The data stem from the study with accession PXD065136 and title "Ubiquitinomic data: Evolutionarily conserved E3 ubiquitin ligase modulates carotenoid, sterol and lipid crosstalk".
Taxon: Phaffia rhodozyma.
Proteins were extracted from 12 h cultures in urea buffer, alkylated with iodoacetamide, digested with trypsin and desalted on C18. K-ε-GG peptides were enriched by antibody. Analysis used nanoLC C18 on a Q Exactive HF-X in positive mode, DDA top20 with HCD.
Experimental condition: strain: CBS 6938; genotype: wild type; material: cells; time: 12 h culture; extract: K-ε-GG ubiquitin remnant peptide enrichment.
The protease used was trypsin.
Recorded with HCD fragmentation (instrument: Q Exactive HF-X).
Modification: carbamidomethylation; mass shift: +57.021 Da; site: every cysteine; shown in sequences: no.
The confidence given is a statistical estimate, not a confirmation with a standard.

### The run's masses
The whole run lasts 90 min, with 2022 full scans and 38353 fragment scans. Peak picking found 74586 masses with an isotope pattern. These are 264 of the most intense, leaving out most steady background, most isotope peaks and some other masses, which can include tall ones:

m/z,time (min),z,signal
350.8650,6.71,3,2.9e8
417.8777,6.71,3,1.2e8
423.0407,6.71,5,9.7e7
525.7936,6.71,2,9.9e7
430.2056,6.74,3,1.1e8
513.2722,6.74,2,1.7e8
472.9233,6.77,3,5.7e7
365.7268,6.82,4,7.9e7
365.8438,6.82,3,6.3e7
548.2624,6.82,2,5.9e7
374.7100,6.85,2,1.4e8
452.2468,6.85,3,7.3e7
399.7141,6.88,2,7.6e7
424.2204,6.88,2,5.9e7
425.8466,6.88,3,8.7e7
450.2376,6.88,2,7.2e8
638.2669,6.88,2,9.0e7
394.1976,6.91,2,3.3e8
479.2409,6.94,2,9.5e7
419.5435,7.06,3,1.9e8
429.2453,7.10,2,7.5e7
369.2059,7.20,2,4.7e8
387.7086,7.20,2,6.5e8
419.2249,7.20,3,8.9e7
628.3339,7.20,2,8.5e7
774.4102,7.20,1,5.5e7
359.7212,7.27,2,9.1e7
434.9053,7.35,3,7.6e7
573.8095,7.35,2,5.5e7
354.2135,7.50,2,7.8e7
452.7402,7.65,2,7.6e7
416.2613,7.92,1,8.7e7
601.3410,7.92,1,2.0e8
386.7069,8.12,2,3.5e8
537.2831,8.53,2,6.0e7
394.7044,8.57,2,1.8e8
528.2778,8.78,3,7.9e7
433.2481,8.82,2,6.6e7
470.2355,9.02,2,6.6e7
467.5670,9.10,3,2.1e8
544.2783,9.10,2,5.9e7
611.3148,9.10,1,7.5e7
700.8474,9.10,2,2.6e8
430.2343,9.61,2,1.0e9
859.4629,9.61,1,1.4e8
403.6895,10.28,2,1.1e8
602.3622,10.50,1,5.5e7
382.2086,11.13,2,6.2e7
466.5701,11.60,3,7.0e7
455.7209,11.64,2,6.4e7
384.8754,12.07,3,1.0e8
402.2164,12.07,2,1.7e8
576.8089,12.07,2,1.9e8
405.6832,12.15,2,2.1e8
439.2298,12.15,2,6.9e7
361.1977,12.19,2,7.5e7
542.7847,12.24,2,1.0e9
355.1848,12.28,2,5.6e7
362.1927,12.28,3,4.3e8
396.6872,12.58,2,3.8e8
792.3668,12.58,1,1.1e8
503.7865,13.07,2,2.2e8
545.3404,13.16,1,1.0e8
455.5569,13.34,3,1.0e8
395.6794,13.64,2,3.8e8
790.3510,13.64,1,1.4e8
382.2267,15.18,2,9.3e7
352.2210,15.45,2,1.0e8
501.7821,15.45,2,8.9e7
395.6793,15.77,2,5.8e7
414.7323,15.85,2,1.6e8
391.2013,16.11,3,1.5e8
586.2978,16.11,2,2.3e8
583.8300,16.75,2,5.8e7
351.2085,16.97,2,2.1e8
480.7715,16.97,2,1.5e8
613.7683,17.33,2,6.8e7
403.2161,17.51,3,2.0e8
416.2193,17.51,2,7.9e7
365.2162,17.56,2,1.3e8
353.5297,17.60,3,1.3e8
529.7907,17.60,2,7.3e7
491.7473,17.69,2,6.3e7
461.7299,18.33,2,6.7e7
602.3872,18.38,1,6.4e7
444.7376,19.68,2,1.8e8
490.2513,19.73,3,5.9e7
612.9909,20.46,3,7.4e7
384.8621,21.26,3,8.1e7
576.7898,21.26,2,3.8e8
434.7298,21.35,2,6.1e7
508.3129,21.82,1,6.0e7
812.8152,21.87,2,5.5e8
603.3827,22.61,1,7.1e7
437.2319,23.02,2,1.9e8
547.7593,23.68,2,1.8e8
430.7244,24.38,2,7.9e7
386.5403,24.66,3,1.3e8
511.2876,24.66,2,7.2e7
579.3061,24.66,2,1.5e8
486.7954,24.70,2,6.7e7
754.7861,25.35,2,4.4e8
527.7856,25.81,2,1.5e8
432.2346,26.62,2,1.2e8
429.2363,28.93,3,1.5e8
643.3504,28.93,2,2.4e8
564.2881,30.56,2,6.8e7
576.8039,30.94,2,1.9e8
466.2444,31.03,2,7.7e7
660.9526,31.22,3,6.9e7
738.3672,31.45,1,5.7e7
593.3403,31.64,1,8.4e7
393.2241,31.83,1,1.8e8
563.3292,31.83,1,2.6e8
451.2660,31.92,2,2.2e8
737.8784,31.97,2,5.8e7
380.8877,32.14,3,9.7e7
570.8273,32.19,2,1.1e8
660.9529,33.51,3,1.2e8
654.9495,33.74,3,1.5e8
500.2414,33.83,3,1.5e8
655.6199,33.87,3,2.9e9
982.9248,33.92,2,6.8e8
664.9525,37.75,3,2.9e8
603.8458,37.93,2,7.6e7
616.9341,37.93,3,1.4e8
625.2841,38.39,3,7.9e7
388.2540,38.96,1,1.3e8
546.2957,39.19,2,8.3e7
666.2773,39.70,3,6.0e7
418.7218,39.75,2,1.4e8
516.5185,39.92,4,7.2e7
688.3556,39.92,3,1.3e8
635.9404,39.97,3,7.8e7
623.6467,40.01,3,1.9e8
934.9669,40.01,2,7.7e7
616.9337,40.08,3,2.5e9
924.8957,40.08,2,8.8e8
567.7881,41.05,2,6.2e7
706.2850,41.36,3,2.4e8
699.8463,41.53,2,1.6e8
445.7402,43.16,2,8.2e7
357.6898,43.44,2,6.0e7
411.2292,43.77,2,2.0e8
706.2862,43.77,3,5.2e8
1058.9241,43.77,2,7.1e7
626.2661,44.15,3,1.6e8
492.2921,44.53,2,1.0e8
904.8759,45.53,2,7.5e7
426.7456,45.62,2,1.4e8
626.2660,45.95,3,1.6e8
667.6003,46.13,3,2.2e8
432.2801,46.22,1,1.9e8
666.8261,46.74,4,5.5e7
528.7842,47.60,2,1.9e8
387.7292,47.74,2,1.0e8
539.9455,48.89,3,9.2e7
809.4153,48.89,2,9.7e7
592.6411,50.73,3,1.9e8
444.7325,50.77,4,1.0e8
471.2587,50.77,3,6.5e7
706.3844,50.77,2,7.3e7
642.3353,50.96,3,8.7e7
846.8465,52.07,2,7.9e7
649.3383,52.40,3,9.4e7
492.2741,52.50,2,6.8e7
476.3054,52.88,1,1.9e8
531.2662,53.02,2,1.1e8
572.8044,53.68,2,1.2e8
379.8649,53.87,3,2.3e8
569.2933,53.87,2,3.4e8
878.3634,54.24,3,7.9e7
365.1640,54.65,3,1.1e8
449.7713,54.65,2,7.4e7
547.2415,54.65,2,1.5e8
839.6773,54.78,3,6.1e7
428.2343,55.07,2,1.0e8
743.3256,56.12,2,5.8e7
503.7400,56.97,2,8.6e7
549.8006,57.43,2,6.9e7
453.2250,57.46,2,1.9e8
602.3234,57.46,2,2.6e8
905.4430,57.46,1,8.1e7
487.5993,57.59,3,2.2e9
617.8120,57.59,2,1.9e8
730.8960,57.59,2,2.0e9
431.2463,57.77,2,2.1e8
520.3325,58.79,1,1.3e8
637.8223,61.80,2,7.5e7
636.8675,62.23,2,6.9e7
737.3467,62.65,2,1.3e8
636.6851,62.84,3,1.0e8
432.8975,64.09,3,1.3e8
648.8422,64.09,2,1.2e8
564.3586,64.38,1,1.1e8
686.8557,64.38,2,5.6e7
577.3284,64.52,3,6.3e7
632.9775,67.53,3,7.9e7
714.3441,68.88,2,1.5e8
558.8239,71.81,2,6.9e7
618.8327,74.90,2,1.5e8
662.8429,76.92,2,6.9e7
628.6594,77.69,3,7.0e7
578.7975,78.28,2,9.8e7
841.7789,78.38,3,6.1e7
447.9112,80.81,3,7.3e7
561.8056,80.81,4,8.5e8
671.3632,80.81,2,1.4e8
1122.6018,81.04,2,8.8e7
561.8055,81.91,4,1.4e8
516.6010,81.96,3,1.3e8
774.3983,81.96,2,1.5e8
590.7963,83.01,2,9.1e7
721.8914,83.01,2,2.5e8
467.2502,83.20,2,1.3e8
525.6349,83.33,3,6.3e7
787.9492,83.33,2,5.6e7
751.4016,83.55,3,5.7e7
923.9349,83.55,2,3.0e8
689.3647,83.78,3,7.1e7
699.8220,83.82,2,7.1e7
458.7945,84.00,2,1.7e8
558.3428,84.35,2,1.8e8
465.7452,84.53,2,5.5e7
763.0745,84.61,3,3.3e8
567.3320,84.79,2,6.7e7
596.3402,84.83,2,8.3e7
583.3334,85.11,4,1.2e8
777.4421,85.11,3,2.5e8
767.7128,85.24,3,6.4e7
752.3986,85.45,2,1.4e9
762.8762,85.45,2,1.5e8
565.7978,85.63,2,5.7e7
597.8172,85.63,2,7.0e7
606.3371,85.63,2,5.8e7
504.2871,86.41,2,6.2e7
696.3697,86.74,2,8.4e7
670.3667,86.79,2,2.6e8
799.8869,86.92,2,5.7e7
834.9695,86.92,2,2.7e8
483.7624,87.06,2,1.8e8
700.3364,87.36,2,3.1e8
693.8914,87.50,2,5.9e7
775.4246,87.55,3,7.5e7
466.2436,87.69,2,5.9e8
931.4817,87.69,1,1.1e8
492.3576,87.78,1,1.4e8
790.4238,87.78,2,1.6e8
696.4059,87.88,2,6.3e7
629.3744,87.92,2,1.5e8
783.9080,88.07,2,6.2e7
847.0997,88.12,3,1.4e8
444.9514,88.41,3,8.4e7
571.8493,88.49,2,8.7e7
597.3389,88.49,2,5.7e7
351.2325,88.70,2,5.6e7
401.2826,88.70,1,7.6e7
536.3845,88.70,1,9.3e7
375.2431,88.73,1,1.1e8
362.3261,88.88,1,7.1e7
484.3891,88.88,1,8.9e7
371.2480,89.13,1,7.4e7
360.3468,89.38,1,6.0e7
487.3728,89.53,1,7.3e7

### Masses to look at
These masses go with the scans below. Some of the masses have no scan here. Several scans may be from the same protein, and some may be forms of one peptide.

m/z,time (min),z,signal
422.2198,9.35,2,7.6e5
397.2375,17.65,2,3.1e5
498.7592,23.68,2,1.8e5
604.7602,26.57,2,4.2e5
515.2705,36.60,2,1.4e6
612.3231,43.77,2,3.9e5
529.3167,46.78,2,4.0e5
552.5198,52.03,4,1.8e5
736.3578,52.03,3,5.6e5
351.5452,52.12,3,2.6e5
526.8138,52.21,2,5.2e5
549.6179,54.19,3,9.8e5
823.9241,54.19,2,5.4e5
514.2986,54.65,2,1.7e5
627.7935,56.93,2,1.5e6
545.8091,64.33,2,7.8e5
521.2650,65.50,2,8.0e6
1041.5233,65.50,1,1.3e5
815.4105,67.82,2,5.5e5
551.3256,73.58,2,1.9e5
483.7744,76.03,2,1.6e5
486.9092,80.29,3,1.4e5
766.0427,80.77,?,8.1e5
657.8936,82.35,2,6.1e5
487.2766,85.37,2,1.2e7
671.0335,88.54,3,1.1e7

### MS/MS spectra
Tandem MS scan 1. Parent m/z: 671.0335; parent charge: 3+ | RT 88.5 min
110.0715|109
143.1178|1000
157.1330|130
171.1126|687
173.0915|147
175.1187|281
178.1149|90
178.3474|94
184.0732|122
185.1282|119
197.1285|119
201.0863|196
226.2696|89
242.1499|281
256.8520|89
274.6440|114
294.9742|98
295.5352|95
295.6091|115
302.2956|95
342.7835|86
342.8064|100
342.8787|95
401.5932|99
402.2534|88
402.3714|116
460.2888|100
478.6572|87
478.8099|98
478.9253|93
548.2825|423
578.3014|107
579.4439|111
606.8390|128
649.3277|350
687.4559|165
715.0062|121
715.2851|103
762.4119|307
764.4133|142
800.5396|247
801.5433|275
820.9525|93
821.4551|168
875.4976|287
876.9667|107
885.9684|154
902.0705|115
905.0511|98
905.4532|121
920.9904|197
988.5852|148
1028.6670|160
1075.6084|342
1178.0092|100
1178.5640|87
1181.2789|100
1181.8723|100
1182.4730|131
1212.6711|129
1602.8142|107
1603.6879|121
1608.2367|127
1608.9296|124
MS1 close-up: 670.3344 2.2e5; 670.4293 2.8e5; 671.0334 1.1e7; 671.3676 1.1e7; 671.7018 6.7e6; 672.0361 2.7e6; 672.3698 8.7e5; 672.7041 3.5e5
Peak assignments: imm H 110.0715; a2 143.1178; int(LA-CO) 157.1330; b2 171.1126; int(AE-CO) 173.0915; y1 175.1187; int(LA) 185.1282; int(AE) 201.0863; b3 242.1499; y4++ 274.6440; y4 548.2825; y10++ 606.8390; y5 649.3277; y6 762.4119; y13++ 764.4133; y14++ 820.9525; y14++ M+1 821.4551; y7 875.4976; y15-NH3++ 876.9667; y16++ 920.9904; y8 988.5852; y9 1075.6084; y10 1212.6711
Rank 1: GLAELSDLHSLLLTPFER
Chance of being right: 0.99

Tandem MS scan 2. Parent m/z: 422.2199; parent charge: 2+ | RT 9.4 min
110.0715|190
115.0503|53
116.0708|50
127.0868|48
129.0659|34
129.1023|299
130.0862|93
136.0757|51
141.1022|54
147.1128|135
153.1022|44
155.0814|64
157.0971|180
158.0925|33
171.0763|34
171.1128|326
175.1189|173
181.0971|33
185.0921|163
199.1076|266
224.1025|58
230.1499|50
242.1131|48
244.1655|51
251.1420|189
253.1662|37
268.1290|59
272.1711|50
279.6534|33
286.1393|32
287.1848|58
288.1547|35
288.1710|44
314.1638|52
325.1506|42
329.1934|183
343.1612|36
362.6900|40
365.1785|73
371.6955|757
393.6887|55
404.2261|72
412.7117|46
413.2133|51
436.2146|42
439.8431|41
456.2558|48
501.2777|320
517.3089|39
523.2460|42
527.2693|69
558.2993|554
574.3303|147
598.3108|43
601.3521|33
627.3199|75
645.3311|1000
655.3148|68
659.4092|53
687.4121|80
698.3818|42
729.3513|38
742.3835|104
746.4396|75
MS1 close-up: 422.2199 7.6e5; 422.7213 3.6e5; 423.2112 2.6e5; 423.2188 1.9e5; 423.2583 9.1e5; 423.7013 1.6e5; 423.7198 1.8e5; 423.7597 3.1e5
Peak assignments: int(GP-CO) 127.0868; int(GP) 155.0814; int(PS-CO) 157.0971; y1-NH3 158.0925; a2 171.1128; y1 175.1189; b2-H2O 181.0971; int(PS) 185.0921; b2 199.1076; int(PSG-H2O) 224.1025; int(PSG) 242.1131; y5++ 251.1420; b3-H2O 268.1290; y6++ 279.6534; b3 286.1393; y7-H2O++ 314.1638; b4-H2O 325.1506; b4 343.1612; y8-H2O++ 362.6900; y8++ 371.6955; y4 404.2261; precursor-H2O++ 413.2133; y5 501.2777; y6 558.2993; y7-H2O 627.3199; y7 645.3311; y8 742.3835
Rank 1: TPSGPSAAR
Chance of being right: 0.99

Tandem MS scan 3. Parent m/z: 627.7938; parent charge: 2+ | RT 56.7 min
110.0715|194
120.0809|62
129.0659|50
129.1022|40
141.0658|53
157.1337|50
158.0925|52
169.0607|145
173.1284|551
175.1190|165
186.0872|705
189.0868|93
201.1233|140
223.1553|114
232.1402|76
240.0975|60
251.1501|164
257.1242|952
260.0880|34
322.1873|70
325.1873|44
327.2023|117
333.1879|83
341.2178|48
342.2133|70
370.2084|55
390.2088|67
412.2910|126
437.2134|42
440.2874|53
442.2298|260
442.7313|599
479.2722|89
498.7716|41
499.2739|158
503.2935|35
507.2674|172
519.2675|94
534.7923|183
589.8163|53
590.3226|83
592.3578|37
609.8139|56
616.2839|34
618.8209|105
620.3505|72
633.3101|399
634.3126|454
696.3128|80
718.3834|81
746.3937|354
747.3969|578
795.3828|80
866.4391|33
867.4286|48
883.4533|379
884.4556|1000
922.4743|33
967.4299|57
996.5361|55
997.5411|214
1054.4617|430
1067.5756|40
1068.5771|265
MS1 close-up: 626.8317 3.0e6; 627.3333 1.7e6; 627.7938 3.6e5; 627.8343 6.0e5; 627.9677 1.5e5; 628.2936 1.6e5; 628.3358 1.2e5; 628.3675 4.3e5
Peak assignments: imm F 120.0809; y1-NH3 158.0925; a2 173.1284; y1 175.1190; b2 201.1233; y3 437.2134; y5 696.3128; y6 795.3828; y8 967.4299; y9 1054.4617
Rank 1: TVSGDVCVFDR
Chance of being right: 0.90
Probable second peptide in the scan: GQAIHINWTGR, 2+, precursor 626.83. Ions: b2 186.0872; y2 232.1402; b3 257.1242; y3 333.1879; b4 370.2084; b5 507.2674; y4 519.2675; b6 620.3505; y5 633.3101; y6 746.3937; y7 883.4533; y8 996.5361; y9 1067.5756

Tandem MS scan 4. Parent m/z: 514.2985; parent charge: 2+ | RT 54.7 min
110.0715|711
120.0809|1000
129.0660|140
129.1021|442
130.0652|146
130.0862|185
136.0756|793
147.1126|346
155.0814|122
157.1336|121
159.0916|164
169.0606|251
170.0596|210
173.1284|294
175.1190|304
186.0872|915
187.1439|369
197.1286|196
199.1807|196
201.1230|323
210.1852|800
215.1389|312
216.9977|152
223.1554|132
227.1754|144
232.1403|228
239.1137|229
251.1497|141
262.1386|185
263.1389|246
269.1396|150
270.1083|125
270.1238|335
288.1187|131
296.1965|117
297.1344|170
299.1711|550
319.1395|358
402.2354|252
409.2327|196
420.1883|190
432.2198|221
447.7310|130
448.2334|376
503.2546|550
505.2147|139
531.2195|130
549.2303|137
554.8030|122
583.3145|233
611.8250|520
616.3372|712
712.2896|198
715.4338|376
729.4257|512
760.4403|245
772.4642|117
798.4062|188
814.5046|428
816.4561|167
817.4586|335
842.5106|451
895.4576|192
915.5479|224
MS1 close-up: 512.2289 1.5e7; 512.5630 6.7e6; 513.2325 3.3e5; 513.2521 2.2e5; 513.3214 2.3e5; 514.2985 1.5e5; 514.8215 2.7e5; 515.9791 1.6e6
Peak assignments: b2-NH3 169.0606; y1 175.1190; b2 186.0872; y2 232.1403; b3 299.1711; y4 432.2198; y5 503.2546; y6 616.3372; y7 729.4257; y8 842.5106
Rank 1: GQLLLAAEGR
Chance of being right: 0.99
Probable second peptide in the scan: ITVVTIGPTK, 2+, precursor 514.82. Ions: y1 147.1126; b2 215.1389; y4 402.2354; y7 715.4338; y8 814.5046; y9 915.5479

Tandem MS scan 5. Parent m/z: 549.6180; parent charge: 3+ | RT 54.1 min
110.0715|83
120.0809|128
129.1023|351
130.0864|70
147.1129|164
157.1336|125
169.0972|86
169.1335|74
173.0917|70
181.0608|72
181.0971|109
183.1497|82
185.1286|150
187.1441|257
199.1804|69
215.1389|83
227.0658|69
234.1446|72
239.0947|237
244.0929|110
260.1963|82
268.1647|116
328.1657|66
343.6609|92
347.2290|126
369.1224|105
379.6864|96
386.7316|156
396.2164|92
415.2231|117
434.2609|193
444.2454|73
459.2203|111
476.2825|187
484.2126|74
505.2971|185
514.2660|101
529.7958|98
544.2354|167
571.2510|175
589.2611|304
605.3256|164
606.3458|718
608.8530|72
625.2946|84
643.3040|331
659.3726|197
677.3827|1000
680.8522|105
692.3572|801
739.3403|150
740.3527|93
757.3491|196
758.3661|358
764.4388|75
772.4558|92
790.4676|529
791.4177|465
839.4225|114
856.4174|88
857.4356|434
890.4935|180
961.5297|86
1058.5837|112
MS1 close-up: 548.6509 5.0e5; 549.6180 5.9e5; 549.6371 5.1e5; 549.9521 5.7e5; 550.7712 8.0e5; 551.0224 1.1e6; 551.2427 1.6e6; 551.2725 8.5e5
Peak assignments: imm F 120.0809; y1-H2O 129.1023; y1-NH3 130.0864; y1 147.1129; b2-NH3 227.0658; y2 234.1446; b2 244.0929; int(PAV) 268.1647; y6++ 396.2164; int(SEK[GG]) 459.2203; y3 476.2825; int(PTFPA) 514.2660; y9++ 529.7958; b5-H2O 571.2510; b5 589.2611; y4 605.3256; y5 692.3572; b7-H2O 739.3403; b7 757.3491; y6 791.4177; b8 856.4174; y7 890.4935; y8 961.5297; y9 1058.5837
Rank 1: QDPTFPAVVSEK[GG]SK
Chance of being right: 0.99

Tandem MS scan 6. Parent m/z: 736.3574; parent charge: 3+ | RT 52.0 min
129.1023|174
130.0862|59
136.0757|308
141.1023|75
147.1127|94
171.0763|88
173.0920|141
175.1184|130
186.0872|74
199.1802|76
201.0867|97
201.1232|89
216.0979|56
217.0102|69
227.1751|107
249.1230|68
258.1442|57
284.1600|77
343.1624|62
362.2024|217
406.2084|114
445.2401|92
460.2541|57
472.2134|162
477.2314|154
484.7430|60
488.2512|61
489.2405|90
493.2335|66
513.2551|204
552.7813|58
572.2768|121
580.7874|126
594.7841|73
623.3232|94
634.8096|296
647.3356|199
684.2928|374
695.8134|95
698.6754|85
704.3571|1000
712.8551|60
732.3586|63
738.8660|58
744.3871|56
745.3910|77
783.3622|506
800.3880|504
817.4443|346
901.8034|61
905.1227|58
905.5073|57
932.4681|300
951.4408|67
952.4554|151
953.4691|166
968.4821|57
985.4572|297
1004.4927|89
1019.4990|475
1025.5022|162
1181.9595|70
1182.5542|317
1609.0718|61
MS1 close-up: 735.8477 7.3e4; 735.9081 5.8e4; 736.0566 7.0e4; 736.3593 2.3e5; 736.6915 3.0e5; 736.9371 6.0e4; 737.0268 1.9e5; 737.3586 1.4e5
Peak assignments: y1-H2O 129.1023; y1-NH3 130.0862; imm Y 136.0757; y1 147.1127; a2 173.0920; b2 201.0867; int(SQ) 216.0979; y2-NH3 258.1442; int(DIGG) 343.1624; y3 362.2024; int(K[GG]Y) 406.2084; b4 472.2134; y4 477.2314; b8++ 513.2551; b9++ 594.7841; y6 647.3356; b6 684.2928; b11++ 695.8134; y7 704.3571; y12++ 712.8551; b7 783.3622; y8 817.4443; y9 932.4681; y10 1019.4990; b8 1025.5022; y11 1182.5542
Rank 1: AEDRPDVK[GG]YSDIGGLDSQK
Chance of being right: 0.99

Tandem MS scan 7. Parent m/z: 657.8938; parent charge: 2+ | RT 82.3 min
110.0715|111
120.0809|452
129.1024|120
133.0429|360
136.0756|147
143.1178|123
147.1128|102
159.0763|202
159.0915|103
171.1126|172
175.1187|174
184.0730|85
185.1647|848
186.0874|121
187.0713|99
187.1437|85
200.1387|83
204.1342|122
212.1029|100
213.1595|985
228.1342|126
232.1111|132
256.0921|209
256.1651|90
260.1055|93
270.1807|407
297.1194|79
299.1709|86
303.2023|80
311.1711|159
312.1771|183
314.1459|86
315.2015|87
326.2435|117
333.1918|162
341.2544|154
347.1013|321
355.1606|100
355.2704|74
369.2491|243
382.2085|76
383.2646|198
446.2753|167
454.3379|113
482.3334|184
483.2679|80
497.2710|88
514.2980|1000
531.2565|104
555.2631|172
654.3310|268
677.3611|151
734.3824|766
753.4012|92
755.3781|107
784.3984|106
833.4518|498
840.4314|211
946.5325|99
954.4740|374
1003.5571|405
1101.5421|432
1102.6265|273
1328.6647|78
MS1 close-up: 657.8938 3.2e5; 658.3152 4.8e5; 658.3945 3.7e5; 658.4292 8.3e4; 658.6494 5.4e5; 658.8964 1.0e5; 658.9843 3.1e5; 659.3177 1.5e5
Peak assignments: y1-H2O 129.1024; imm Y 136.0756; int(GL-CO) 143.1178; y1 147.1128; int(GL) 171.1126; a2 185.1647; y2 204.1342; int(PN) 212.1029; b2 213.1595; int(VVG) 256.1651; int(VGL) 270.1807; y3 303.2023; int(PNV) 311.1711; a4 341.2544; b4 369.2491; a5 454.3379; b5 482.3334; y5-NH3 497.2710; y5 514.2980; y6 677.3611; y7 734.3824; y8 833.4518; y9 946.5325; y10 1003.5571; y11 1102.6265
Rank 1: LVVGLVGYPNVGK
Chance of being right: 0.99
Probable second peptide in the scan: DACVQANIFNSVVNEHR, 3+, precursor 658.32. Ions: y1 175.1187; b2 187.0713; y2 312.1771; b3 347.1013; y4 555.2631; y5 654.3310; y6 753.4012; y7 840.4314; y8 954.4740; y9 1101.5421; y11 1328.6647

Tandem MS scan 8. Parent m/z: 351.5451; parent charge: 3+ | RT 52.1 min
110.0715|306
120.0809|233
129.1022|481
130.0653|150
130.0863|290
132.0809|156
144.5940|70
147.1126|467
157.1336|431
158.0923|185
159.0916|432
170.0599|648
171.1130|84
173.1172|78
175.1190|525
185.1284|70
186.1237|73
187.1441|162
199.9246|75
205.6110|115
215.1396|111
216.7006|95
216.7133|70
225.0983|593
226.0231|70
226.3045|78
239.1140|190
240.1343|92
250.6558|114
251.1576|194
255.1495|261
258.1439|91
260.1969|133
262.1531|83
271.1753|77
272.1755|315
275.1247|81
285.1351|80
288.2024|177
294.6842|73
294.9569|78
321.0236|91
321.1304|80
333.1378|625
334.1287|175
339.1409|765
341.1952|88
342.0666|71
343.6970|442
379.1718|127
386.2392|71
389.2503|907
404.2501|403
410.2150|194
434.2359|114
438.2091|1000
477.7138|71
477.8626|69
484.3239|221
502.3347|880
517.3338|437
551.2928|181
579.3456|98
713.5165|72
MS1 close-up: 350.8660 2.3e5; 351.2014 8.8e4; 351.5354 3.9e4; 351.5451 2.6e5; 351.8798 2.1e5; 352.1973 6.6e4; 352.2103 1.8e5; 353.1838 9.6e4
Peak assignments: imm H 110.0715; y1-NH3 158.0923; y1 175.1190; y3-H2O++ 186.1237; b2 225.0983; y2-NH3 271.1753; y2 288.2024; b3-H2O 321.1304; b3 339.1409; y3 389.2503; a4 410.2150; b4 438.2091; y4-H2O 484.3239; y4 502.3347; b5 551.2928
Rank 1: SHNVLLTLR
Chance of being right: 0.99

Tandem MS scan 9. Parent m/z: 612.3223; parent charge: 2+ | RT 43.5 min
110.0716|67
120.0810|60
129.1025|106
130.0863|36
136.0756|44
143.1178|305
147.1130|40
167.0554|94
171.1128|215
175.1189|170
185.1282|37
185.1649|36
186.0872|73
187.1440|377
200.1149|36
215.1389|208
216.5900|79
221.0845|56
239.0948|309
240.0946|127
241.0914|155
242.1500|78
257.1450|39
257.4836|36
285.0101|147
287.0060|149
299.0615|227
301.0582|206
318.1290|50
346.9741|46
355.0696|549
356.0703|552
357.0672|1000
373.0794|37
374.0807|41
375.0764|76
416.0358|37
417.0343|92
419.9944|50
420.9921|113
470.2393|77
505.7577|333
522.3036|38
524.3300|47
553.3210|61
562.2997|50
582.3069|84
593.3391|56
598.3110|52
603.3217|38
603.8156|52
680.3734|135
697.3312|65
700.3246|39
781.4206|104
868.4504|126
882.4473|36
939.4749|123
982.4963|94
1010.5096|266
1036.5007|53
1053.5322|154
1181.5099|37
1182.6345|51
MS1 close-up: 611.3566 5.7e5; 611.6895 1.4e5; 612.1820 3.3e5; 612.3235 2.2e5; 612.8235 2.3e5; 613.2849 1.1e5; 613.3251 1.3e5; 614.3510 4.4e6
Peak assignments: imm F 120.0810; a2 143.1178; b2 171.1128; y1 175.1189; b3 242.1500; y4 522.3036; y5 593.3391; precursor-H2O++ 603.3217; precursor-NH3++ 603.8156; y6 680.3734; y7 781.4206; y8 868.4504; y9 982.4963; y10-NH3 1036.5007; y10 1053.5322
Rank 1: AVANSTSASFIR
Chance of being right: 0.99

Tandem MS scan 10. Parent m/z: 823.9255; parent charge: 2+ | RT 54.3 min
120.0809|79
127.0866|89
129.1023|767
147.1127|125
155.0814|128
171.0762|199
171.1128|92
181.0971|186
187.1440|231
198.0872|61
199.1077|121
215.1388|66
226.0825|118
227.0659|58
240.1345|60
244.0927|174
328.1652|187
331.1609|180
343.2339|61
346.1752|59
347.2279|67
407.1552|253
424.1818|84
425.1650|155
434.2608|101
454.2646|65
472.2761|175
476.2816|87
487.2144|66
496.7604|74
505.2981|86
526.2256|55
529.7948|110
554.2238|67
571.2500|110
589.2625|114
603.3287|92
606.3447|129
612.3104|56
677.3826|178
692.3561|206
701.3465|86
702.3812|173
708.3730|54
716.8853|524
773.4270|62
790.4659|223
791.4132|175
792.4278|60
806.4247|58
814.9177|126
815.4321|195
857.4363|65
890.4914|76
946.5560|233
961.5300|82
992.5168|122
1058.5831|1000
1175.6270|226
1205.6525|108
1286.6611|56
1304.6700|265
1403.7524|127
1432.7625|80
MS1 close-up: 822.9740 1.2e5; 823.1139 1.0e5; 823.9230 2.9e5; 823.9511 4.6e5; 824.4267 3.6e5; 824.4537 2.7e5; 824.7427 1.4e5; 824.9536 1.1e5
Same neutral mass as scan 5, at another charge and at about the same time. The peaks in common include that scan's b5, y1, y3, y5, y7, y8, y9 and y9++.
Peak assignments: imm F 120.0809; y1-H2O 129.1023; y1 147.1127; b2-H2O 226.0825; b2-NH3 227.0659; b2 244.0927; int(PTF-H2O) 328.1652; int(PTF) 346.1752; b4-H2O 424.1818; b4-NH3 425.1650; int(PAVVS) 454.2646; y3 476.2816; y9++ 529.7948; b5-H2O 571.2500; b5 589.2625; y10++ 603.3287; y5 692.3561; y12++ 702.3812; precursor-H2O++ 814.9177; y7 890.4914; y8 961.5300; y9 1058.5831; y10 1205.6525; y12 1403.7524
Rank 1: QDPTFPAVVSEK[GG]SK
Chance of being right: 0.99
Probable second peptide in the scan: TLKENDGVIATASSLK, 2+, precursor 823.95. Ions: b2 215.1388; b3 343.2339; y3 347.2279; y4 434.2608; b4 472.2761; y5 505.2981; y6 606.3447; y7 677.3826; b6 701.3465; y8 790.4659; b8 857.4363; y10 946.5560; y12 1175.6270; y13 1304.6700; y14 1432.7625

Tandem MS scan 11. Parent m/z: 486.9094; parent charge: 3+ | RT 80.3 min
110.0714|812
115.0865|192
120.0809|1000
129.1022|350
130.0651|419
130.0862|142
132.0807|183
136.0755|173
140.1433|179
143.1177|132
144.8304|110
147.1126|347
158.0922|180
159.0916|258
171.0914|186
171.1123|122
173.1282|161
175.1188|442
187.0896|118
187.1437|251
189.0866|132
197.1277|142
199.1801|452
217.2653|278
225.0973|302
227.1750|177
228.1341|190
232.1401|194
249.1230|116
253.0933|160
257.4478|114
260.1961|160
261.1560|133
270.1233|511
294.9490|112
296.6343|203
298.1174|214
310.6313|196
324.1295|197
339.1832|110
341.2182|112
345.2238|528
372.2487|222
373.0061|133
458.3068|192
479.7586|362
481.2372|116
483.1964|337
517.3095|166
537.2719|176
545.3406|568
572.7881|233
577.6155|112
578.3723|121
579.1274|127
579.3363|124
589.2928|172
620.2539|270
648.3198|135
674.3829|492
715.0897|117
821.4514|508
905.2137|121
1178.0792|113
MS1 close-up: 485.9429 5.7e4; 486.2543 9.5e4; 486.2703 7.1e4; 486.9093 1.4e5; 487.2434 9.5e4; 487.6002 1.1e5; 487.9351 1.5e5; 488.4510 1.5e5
Peak assignments: imm H 110.0714; imm F 120.0809; int(LG-CO) 143.1177; y1-NH3 158.0922; imm W 159.0916; int(LG) 171.1123; y1 175.1188; int(DH-CO) 225.0973; int(DH) 253.0933; b2-NH3 298.1174; b5-H2O++ 310.6313; int(ADH) 324.1295; y3 345.2238; y4 458.3068; y8++ 479.7586; precursor-NH3+++ 481.2372; b4-H2O 483.1964; y9++ 537.2719; y5 545.3406; y10++ 572.7881; b5-H2O 620.2539; y6 674.3829; y7 821.4514
Rank 1: QWADHFESLGIR
Chance of being right: 0.99

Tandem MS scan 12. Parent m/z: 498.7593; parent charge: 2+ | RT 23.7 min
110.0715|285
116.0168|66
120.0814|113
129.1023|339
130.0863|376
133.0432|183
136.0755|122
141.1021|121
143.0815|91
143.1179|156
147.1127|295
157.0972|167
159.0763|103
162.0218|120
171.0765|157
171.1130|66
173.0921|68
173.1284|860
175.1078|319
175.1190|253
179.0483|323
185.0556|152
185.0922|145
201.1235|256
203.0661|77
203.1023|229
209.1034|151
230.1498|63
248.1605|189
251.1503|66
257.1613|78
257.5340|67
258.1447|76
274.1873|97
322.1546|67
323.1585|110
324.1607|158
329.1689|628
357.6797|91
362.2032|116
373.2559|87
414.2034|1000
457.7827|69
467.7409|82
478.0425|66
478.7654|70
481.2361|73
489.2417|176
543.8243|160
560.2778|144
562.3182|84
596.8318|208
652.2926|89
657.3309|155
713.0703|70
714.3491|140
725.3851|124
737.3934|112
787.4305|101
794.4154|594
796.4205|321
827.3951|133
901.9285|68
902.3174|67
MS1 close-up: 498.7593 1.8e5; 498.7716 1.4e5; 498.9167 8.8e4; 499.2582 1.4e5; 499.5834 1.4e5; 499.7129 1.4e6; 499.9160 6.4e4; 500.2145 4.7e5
Peak assignments: imm Y 136.0755; a2 175.1078; y1 175.1190; b2-H2O 185.0922; b2 203.1023; y2-NH3 257.1613; y2 274.1873; y3 373.2559; y6 737.3934; y7 794.4154
Rank 1: TTGSNYVVR
Chance of being right: 0.99

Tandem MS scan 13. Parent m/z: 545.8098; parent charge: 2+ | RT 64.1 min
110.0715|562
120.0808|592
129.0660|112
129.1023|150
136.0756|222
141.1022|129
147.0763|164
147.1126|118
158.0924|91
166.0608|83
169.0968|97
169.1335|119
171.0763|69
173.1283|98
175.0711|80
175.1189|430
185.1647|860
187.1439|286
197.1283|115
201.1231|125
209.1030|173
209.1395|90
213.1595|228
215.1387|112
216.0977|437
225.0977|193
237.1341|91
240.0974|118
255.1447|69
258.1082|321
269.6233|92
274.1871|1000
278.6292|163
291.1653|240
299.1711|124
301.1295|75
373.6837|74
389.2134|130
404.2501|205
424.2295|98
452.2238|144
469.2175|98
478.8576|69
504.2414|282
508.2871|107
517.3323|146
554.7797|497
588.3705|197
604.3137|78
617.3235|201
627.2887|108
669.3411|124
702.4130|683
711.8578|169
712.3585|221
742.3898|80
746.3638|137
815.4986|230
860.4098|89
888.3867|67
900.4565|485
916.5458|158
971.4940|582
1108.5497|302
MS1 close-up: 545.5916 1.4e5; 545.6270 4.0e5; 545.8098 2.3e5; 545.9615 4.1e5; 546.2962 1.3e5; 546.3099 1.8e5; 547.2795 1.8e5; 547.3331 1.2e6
Peak assignments: y1-H2O 129.1023; a2 147.0763; y1 147.1126; b2 175.0711; b3-H2O 258.1082; y3 291.1653; y4 404.2501; y5 517.3323; y6 588.3705; y7 702.4130; y8 815.4986; y9 916.5458
Rank 1: SSTINALLGSK
Chance of being right: 0.99
Probable second peptide in the scan: VLSQVHAGTSFGYIR, 3+, precursor 545.63. Ions: y1 175.1189; b2 213.1595; y4 508.2871; y6 742.3898; y8 900.4565; y9 971.4940; y10 1108.5497

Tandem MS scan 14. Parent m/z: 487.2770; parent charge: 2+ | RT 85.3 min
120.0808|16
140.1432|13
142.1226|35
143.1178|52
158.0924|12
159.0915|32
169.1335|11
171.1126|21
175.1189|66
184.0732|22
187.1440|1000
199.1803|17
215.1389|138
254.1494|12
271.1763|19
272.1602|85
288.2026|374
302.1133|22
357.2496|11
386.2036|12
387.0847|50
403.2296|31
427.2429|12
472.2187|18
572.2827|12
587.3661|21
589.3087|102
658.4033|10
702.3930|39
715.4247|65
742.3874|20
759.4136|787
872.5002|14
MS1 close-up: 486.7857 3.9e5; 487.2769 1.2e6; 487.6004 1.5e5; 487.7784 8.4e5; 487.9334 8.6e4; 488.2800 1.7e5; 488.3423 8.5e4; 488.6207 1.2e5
Peak assignments: int(IG-CO) 143.1178; y1-NH3 158.0924; imm W 159.0915; int(IG) 171.1126; y1 175.1189; a2 187.1440; b2 215.1389; b3-H2O 254.1494; y2-NH3 271.1763; b3 272.1602; y2 288.2026; int(WD) 302.1133; y3-NH3 386.2036; y3 403.2296; int(GLWD) 472.2187; y4-NH3 572.2827; y4 589.3087; y5 702.3930; y6-NH3 742.3874; y6 759.4136; y7 872.5002
Rank 1: TIGLWDLR
Chance of being right: 0.99

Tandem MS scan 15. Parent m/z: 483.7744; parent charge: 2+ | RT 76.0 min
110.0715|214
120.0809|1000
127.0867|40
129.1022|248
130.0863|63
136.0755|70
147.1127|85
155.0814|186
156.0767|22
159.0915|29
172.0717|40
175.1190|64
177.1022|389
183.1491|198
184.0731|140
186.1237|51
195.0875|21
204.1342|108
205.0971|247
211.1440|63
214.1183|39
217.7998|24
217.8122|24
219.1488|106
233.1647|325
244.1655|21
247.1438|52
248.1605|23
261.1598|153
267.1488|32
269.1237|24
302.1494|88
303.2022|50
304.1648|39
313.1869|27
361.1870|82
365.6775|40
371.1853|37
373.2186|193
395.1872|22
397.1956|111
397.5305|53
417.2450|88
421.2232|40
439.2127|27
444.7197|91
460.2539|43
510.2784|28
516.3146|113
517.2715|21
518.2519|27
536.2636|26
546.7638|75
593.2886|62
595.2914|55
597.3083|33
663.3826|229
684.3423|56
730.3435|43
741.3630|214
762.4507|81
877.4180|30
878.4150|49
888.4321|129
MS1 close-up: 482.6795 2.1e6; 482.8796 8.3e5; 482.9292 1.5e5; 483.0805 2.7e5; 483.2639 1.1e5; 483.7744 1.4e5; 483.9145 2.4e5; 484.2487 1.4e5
Peak assignments: imm F 120.0809; y1-H2O 129.1022; y1-NH3 130.0863; y1 147.1127; a2 177.1022; y2-H2O 186.1237; y2 204.1342; b2 205.0971; int(VN) 214.1183; int(FV-CO) 219.1488; int(FV) 247.1438; y3 303.2022; b3 304.1648; int(VNV) 313.1869; int(FVN) 361.1870; y7-NH3++ 373.2186; y4 417.2450; int(VFVN) 460.2539; y5 516.3146; y6 663.3826; y7 762.4507
Rank 1: GFVFVNVGK
Chance of being right: 0.99
Probable second peptide in the scan: FLPGFFGSSHPTR, 3+, precursor 483.91. Ions: y1 175.1190; b2 261.1598; y4 510.2784; y5 597.3083; y6 684.3423; y7 741.3630; y8 888.4321

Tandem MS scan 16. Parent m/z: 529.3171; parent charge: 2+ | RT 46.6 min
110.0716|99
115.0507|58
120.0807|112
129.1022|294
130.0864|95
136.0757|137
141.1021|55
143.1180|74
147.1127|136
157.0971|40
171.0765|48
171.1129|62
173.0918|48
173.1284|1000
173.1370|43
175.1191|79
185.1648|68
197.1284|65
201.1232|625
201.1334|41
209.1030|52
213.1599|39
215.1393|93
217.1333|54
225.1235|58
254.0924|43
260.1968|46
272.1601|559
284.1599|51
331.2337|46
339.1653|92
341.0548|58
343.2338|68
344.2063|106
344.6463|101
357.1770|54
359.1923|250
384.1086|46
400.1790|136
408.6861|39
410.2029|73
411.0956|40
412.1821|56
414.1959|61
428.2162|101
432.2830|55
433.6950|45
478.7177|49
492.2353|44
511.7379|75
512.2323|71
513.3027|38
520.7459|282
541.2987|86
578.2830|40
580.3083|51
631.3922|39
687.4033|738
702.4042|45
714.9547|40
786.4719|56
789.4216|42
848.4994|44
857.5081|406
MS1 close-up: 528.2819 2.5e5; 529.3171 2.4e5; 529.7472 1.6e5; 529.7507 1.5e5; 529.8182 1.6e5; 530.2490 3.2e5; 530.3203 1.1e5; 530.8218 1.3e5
Peak assignments: y1-H2O 129.1022; y1-NH3 130.0864; int(VA-CO) 143.1180; y1 147.1127; int(VA) 171.1129; int(AT) 173.0918; a2 173.1284; int(VP) 197.1284; b2 201.1232; y2 260.1968; b3 272.1601; int(VPS) 284.1599; y3 331.2337; y7++ 344.2063; int(PSAT) 357.1770; int(PSATA) 428.2162; y4 432.2830; int(PSATAI) 541.2987; y7 687.4033; y8 786.4719; y9 857.5081
Rank 1: TVAVPSATAIK
Chance of being right: 0.99

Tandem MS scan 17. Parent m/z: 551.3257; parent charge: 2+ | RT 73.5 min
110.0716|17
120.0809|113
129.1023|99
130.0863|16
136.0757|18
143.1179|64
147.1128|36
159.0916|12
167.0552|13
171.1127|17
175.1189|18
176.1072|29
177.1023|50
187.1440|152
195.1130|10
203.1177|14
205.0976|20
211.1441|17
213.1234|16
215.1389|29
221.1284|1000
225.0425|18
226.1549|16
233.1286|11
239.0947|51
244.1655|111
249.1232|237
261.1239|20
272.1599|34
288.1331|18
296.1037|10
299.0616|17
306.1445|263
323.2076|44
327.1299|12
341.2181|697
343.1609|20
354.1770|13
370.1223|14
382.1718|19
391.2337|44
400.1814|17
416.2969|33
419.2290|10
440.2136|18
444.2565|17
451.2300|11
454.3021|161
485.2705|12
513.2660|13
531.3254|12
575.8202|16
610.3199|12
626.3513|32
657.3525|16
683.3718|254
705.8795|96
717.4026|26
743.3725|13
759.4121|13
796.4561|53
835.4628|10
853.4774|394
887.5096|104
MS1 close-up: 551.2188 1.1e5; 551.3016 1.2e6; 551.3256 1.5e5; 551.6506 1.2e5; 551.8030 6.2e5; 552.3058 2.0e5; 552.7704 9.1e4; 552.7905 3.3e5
Against scan 14, the neutral mass is about 128.10 Da heavier. Shared peaks include that scan's b2 and b3. Shifted by that mass: that scan's y2 to 416.2969 (y3 here), y3 to 531.3254 (y4 here), y4 to 717.4026 (y5 here), y6 to 887.5096 (y7 here).
Peak assignments: y1-H2O 129.1023; y1-NH3 130.0863; y1 147.1128; imm W 159.0916; a2 187.1440; b2 215.1389; a3 244.1655; b3 272.1599; y3 416.2969; y7++ 444.2565; y4 531.3254; y5 717.4026; y7 887.5096
Rank 1: TIGLWDLRK
Chance of being right: 0.80
Close rivals: something unlisted (0.20)
Probable second peptide in the scan: TFGIGGDLPPK, 2+, precursor 551.30. Ions: b2 249.1232; b3 306.1445; y3 341.2181; b4 419.2290; y4 454.3021; y6 626.3513; y7 683.3718; y8 796.4561; y9 853.4774

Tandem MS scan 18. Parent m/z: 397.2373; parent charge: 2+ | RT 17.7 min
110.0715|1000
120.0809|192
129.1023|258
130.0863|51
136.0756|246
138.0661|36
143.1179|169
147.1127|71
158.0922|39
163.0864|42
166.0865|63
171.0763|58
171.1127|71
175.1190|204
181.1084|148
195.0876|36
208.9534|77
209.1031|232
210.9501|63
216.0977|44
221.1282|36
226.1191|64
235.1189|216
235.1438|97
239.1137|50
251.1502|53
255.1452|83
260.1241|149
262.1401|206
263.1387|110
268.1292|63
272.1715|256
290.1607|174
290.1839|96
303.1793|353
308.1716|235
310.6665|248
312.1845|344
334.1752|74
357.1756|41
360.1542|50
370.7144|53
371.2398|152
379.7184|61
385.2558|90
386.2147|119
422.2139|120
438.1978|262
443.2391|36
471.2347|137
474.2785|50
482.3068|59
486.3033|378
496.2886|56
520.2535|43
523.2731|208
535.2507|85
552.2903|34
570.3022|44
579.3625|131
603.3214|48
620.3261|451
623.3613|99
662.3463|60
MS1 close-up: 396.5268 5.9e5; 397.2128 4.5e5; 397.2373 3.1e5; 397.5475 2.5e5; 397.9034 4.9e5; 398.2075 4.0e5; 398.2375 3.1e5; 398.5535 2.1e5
Peak assignments: imm H 110.0715; a2 143.1179; y1-NH3 158.0922; b2 171.1127; y1 175.1190; y4-NH3++ 235.1438; int(HT) 239.1137; int(LH) 251.1502; y2-NH3 255.1452; y2 272.1715; b3-H2O 290.1607; y5-H2O++ 303.1793; b3 308.1716; y5++ 312.1845; y3 385.2558; y4 486.3033; y5 623.3613
Rank 1: GLHTIPR
Chance of being right: 0.99

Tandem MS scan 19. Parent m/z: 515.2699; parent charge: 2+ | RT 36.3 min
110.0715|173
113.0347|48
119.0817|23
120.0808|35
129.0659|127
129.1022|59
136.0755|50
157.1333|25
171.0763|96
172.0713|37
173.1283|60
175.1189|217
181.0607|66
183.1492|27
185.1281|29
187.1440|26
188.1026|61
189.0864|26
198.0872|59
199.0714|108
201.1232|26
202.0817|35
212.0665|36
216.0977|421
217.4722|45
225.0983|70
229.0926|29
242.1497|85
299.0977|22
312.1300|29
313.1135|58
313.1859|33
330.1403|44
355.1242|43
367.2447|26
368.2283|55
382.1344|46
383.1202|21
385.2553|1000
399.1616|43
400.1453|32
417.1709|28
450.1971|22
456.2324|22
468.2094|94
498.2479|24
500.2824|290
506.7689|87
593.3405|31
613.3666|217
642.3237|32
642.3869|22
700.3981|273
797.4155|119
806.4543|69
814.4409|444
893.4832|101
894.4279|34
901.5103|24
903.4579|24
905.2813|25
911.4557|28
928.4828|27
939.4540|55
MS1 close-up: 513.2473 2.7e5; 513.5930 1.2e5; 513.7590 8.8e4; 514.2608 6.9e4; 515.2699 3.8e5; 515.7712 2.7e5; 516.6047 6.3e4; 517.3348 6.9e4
Peak assignments: int(SL-CO) 173.1283; y1 175.1189; a2 188.1026; b2-H2O 198.0872; b2-NH3 199.0714; int(SL) 201.1232; int(NS) 202.0817; b2 216.0977; int(NN) 229.0926; b3-H2O 312.1300; b3-NH3 313.1135; b3 330.1403; y3-H2O 367.2447; y3-NH3 368.2283; y3 385.2553; b4-H2O 399.1616; b4-NH3 400.1453; b4 417.1709; y8-NH3++ 456.2324; y4 500.2824; y5 613.3666; y6 700.3981; y7-NH3 797.4155; y7 814.4409; y8-NH3 911.4557; y8 928.4828
Rank 1: TNNSLDPIR
Chance of being right: 0.99

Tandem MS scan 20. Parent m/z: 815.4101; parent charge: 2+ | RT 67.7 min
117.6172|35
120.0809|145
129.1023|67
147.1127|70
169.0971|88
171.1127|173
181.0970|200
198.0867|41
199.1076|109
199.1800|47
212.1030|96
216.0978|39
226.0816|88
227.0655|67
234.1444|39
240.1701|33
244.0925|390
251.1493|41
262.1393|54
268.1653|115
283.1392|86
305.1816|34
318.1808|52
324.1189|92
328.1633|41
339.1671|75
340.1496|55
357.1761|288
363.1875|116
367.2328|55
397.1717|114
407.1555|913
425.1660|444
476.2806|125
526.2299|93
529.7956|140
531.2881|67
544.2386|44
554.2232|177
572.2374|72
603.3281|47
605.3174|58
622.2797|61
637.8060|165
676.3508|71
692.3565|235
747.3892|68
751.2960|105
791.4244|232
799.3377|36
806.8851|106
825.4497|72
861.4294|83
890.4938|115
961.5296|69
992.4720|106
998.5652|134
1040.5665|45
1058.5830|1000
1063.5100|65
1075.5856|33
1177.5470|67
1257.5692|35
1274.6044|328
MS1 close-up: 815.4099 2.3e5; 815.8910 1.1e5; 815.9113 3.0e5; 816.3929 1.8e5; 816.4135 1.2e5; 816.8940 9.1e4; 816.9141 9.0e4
Against scan 5, the neutral mass is about 17.03 Da lighter. The peaks in common include that scan's y2, y3, y5, y6, y7, y8, y9 and y9++. Shifted by that mass: that scan's b2 to 227.0655, b5 to 572.2374.
Peak assignments: imm F 120.0809; y1-H2O 129.1023; y1 147.1127; int(PA) 169.0971; int(AV) 171.1127; int(PT-H2O) 181.0970; int(PT) 199.1076; b2 227.0655; y2 234.1444; int(PAV) 268.1653; b3 324.1189; int(PAVV) 367.2328; a4 397.1717; b4-H2O 407.1555; b4 425.1660; y3 476.2806; y9++ 529.7956; a5 544.2386; b5-H2O 554.2232; b5 572.2374; y10++ 603.3281; y5 692.3565; y6 791.4244; y7 890.4938; y8 961.5296; y9-H2O 1040.5665; y9 1058.5830
Rank 1: [Gln->pyro-Glu]-QDPTFPAVVSEK[GG]SK
Chance of being right: 0.99

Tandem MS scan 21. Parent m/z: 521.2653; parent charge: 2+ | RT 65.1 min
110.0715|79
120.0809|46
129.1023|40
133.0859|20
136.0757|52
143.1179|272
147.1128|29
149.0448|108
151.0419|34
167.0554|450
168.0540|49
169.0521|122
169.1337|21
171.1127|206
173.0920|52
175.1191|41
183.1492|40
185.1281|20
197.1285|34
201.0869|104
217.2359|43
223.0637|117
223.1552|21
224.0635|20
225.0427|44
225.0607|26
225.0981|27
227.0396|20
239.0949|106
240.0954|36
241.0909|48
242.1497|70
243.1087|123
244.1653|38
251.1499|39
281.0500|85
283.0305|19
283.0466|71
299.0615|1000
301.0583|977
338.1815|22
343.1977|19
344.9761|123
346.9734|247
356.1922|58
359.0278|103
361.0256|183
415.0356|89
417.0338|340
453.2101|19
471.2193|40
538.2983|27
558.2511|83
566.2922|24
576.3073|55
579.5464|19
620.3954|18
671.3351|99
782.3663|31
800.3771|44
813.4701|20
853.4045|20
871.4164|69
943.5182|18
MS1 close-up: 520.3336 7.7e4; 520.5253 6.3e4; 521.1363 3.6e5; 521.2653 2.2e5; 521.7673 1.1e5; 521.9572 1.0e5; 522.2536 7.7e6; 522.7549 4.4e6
Relative to scan 1, the neutral mass is about 969.56 Da lighter. The peaks in common include that scan's b2 and b3. Shifted by that mass: scan 1's y10 to 243.1087 (y2 here).
Peak assignments: imm H 110.0715; a2 143.1179; b2 171.1127; y2-H2O 225.0981; b3 242.1497; y2 243.1087; y3-H2O 338.1815; y3 356.1922; y4-H2O 453.2101; y4 471.2193; y5 558.2511; y6 671.3351; y7-H2O 782.3663; y7 800.3771; y8-H2O 853.4045; y8 871.4164
Rank 1: GLAELSDLHS
Chance of being right: 0.99

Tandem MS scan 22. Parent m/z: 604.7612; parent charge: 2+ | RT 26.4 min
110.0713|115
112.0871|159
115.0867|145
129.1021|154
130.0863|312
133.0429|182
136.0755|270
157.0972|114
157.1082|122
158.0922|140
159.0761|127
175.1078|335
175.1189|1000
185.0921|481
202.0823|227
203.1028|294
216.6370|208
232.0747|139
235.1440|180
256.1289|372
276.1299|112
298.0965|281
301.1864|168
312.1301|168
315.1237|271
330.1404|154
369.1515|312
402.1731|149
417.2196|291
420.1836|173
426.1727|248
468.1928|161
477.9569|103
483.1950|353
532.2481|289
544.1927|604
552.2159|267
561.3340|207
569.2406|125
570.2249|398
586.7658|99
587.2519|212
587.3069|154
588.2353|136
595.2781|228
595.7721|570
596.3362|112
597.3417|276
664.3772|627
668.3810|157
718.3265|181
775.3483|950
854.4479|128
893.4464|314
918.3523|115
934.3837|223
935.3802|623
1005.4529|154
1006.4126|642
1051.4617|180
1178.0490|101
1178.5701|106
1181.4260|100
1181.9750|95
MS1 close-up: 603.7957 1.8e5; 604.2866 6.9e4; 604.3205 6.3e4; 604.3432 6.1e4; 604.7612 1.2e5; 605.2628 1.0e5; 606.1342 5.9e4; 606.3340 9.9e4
Peak assignments: imm R-NH3 112.0871; imm C(cam) 133.0429; y1-H2O 157.1082; y1-NH3 158.0922; a2 175.1078; y1 175.1189; b2-H2O 185.0921; b2 203.1028; b3-H2O 256.1289; y3 417.2196; y7++ 468.1928; y4 532.2481; y5 718.3265; y6 775.3483; y7-NH3 918.3523; y7 935.3802; y8 1006.4126
Rank 1: TTACGWDQNR
Chance of being right: 0.99

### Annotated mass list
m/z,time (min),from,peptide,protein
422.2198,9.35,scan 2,TPSGPSAAR,SUZ domain (A0A0F7SSH4)
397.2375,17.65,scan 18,GLHTIPR,HIT-like domain (A0A0F7SGT9)
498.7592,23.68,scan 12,TTGSNYVVR,26S proteasome regulatory subunit 6B homolog (A0A0F7SF97)
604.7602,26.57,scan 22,TTACGWDQNR,SUZ domain (A0A0F7SSH4)
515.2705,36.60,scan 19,TNNSLDPIR,Nucleosome remodeling subunit caf1 nurf55 msi1 (A0A0F7SRT9)
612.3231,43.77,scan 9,AVANSTSASFIR,26S proteasome regulatory subunit 6B homolog (A0A0F7SF97)
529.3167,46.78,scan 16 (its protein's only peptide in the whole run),TVAVPSATAIK,Ubiquitin-protein ligase (A0A0F7SQD9) (rests on one peptide)
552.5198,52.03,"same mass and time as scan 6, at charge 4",AEDRPDVK[GG]YSDIGGLDSQK,26S proteasome regulatory subunit 6B homolog (A0A0F7SF97)
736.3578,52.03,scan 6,AEDRPDVK[GG]YSDIGGLDSQK,26S proteasome regulatory subunit 6B homolog (A0A0F7SF97)
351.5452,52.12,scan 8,SHNVLLTLR,HIT-like domain (A0A0F7SGT9)
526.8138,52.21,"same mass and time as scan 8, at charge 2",SHNVLLTLR,HIT-like domain (A0A0F7SGT9)
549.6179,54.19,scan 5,QDPTFPAVVSEK[GG]SK,26S proteasome regulatory subunit 6B homolog (A0A0F7SF97)
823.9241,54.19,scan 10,QDPTFPAVVSEK[GG]SK,26S proteasome regulatory subunit 6B homolog (A0A0F7SF97)
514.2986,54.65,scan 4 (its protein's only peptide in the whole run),GQLLLAAEGR,"E, gnl, RGN (A0A0F7SU52) (rests on one peptide)"
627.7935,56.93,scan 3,TVSGDVCVFDR,Nucleosome remodeling subunit caf1 nurf55 msi1 (A0A0F7SRT9)
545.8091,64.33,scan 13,SSTINALLGSK,Predicted GTP-binding protein MMR1 (A0A0F7SID2)
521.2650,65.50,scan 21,GLAELSDLHS,Predicted GTP-binding protein MMR1 (A0A0F7SID2)
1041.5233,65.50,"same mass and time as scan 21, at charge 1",GLAELSDLHS,Predicted GTP-binding protein MMR1 (A0A0F7SID2)
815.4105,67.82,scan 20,[Gln->pyro-Glu]-QDPTFPAVVSEK[GG]SK,26S proteasome regulatory subunit 6B homolog (A0A0F7SF97)
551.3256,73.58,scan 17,TIGLWDLRK (uncertain),"Nucleosome remodeling subunit caf1 nurf55 msi1 (A0A0F7SRT9), if the peptide is right"
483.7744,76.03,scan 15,GFVFVNVGK,HIT-like domain (A0A0F7SGT9)
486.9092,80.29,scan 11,QWADHFESLGIR,Predicted GTP-binding protein MMR1 (A0A0F7SID2)
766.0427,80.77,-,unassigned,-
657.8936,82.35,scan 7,LVVGLVGYPNVGK,Predicted GTP-binding protein MMR1 (A0A0F7SID2)
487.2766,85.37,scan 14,TIGLWDLR,Nucleosome remodeling subunit caf1 nurf55 msi1 (A0A0F7SRT9)
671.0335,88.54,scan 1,GLAELSDLHSLLLTPFER,Predicted GTP-binding protein MMR1 (A0A0F7SID2)

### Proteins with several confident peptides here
- Scans 1, 7, 11, 13 and 21: 5 peptides of Predicted GTP-binding protein MMR1 (A0A0F7SID2, Phaffia rhodozyma). These scans cover residues 138-155, 233-244 and 370-393 of its 726 residues.
- Scans 2 and 22: 2 peptides of SUZ domain (A0A0F7SSH4, Phaffia rhodozyma). These scans cover residues 66-84 of its 270 residues.
- Scans 3, 14 and 19: 3 peptides of Nucleosome remodeling subunit caf1 nurf55 msi1 (A0A0F7SRT9, Phaffia rhodozyma). These scans cover residues 155-165, 224-232 and 308-315 of its 433 residues. Scan 17 may belong here too.
- Scans 5, 6, 9, 10, 12 and 20: 4 peptides of 26S proteasome regulatory subunit 6B homolog (A0A0F7SF97, Phaffia rhodozyma). These scans cover residues 11-24, 102-110, 152-170 and 214-225 of its 414 residues.
- Scans 8, 15 and 18: 3 peptides of HIT-like domain (A0A0F7SGT9, Phaffia rhodozyma). These scans cover residues 143-151 and 265-280 of its 370 residues.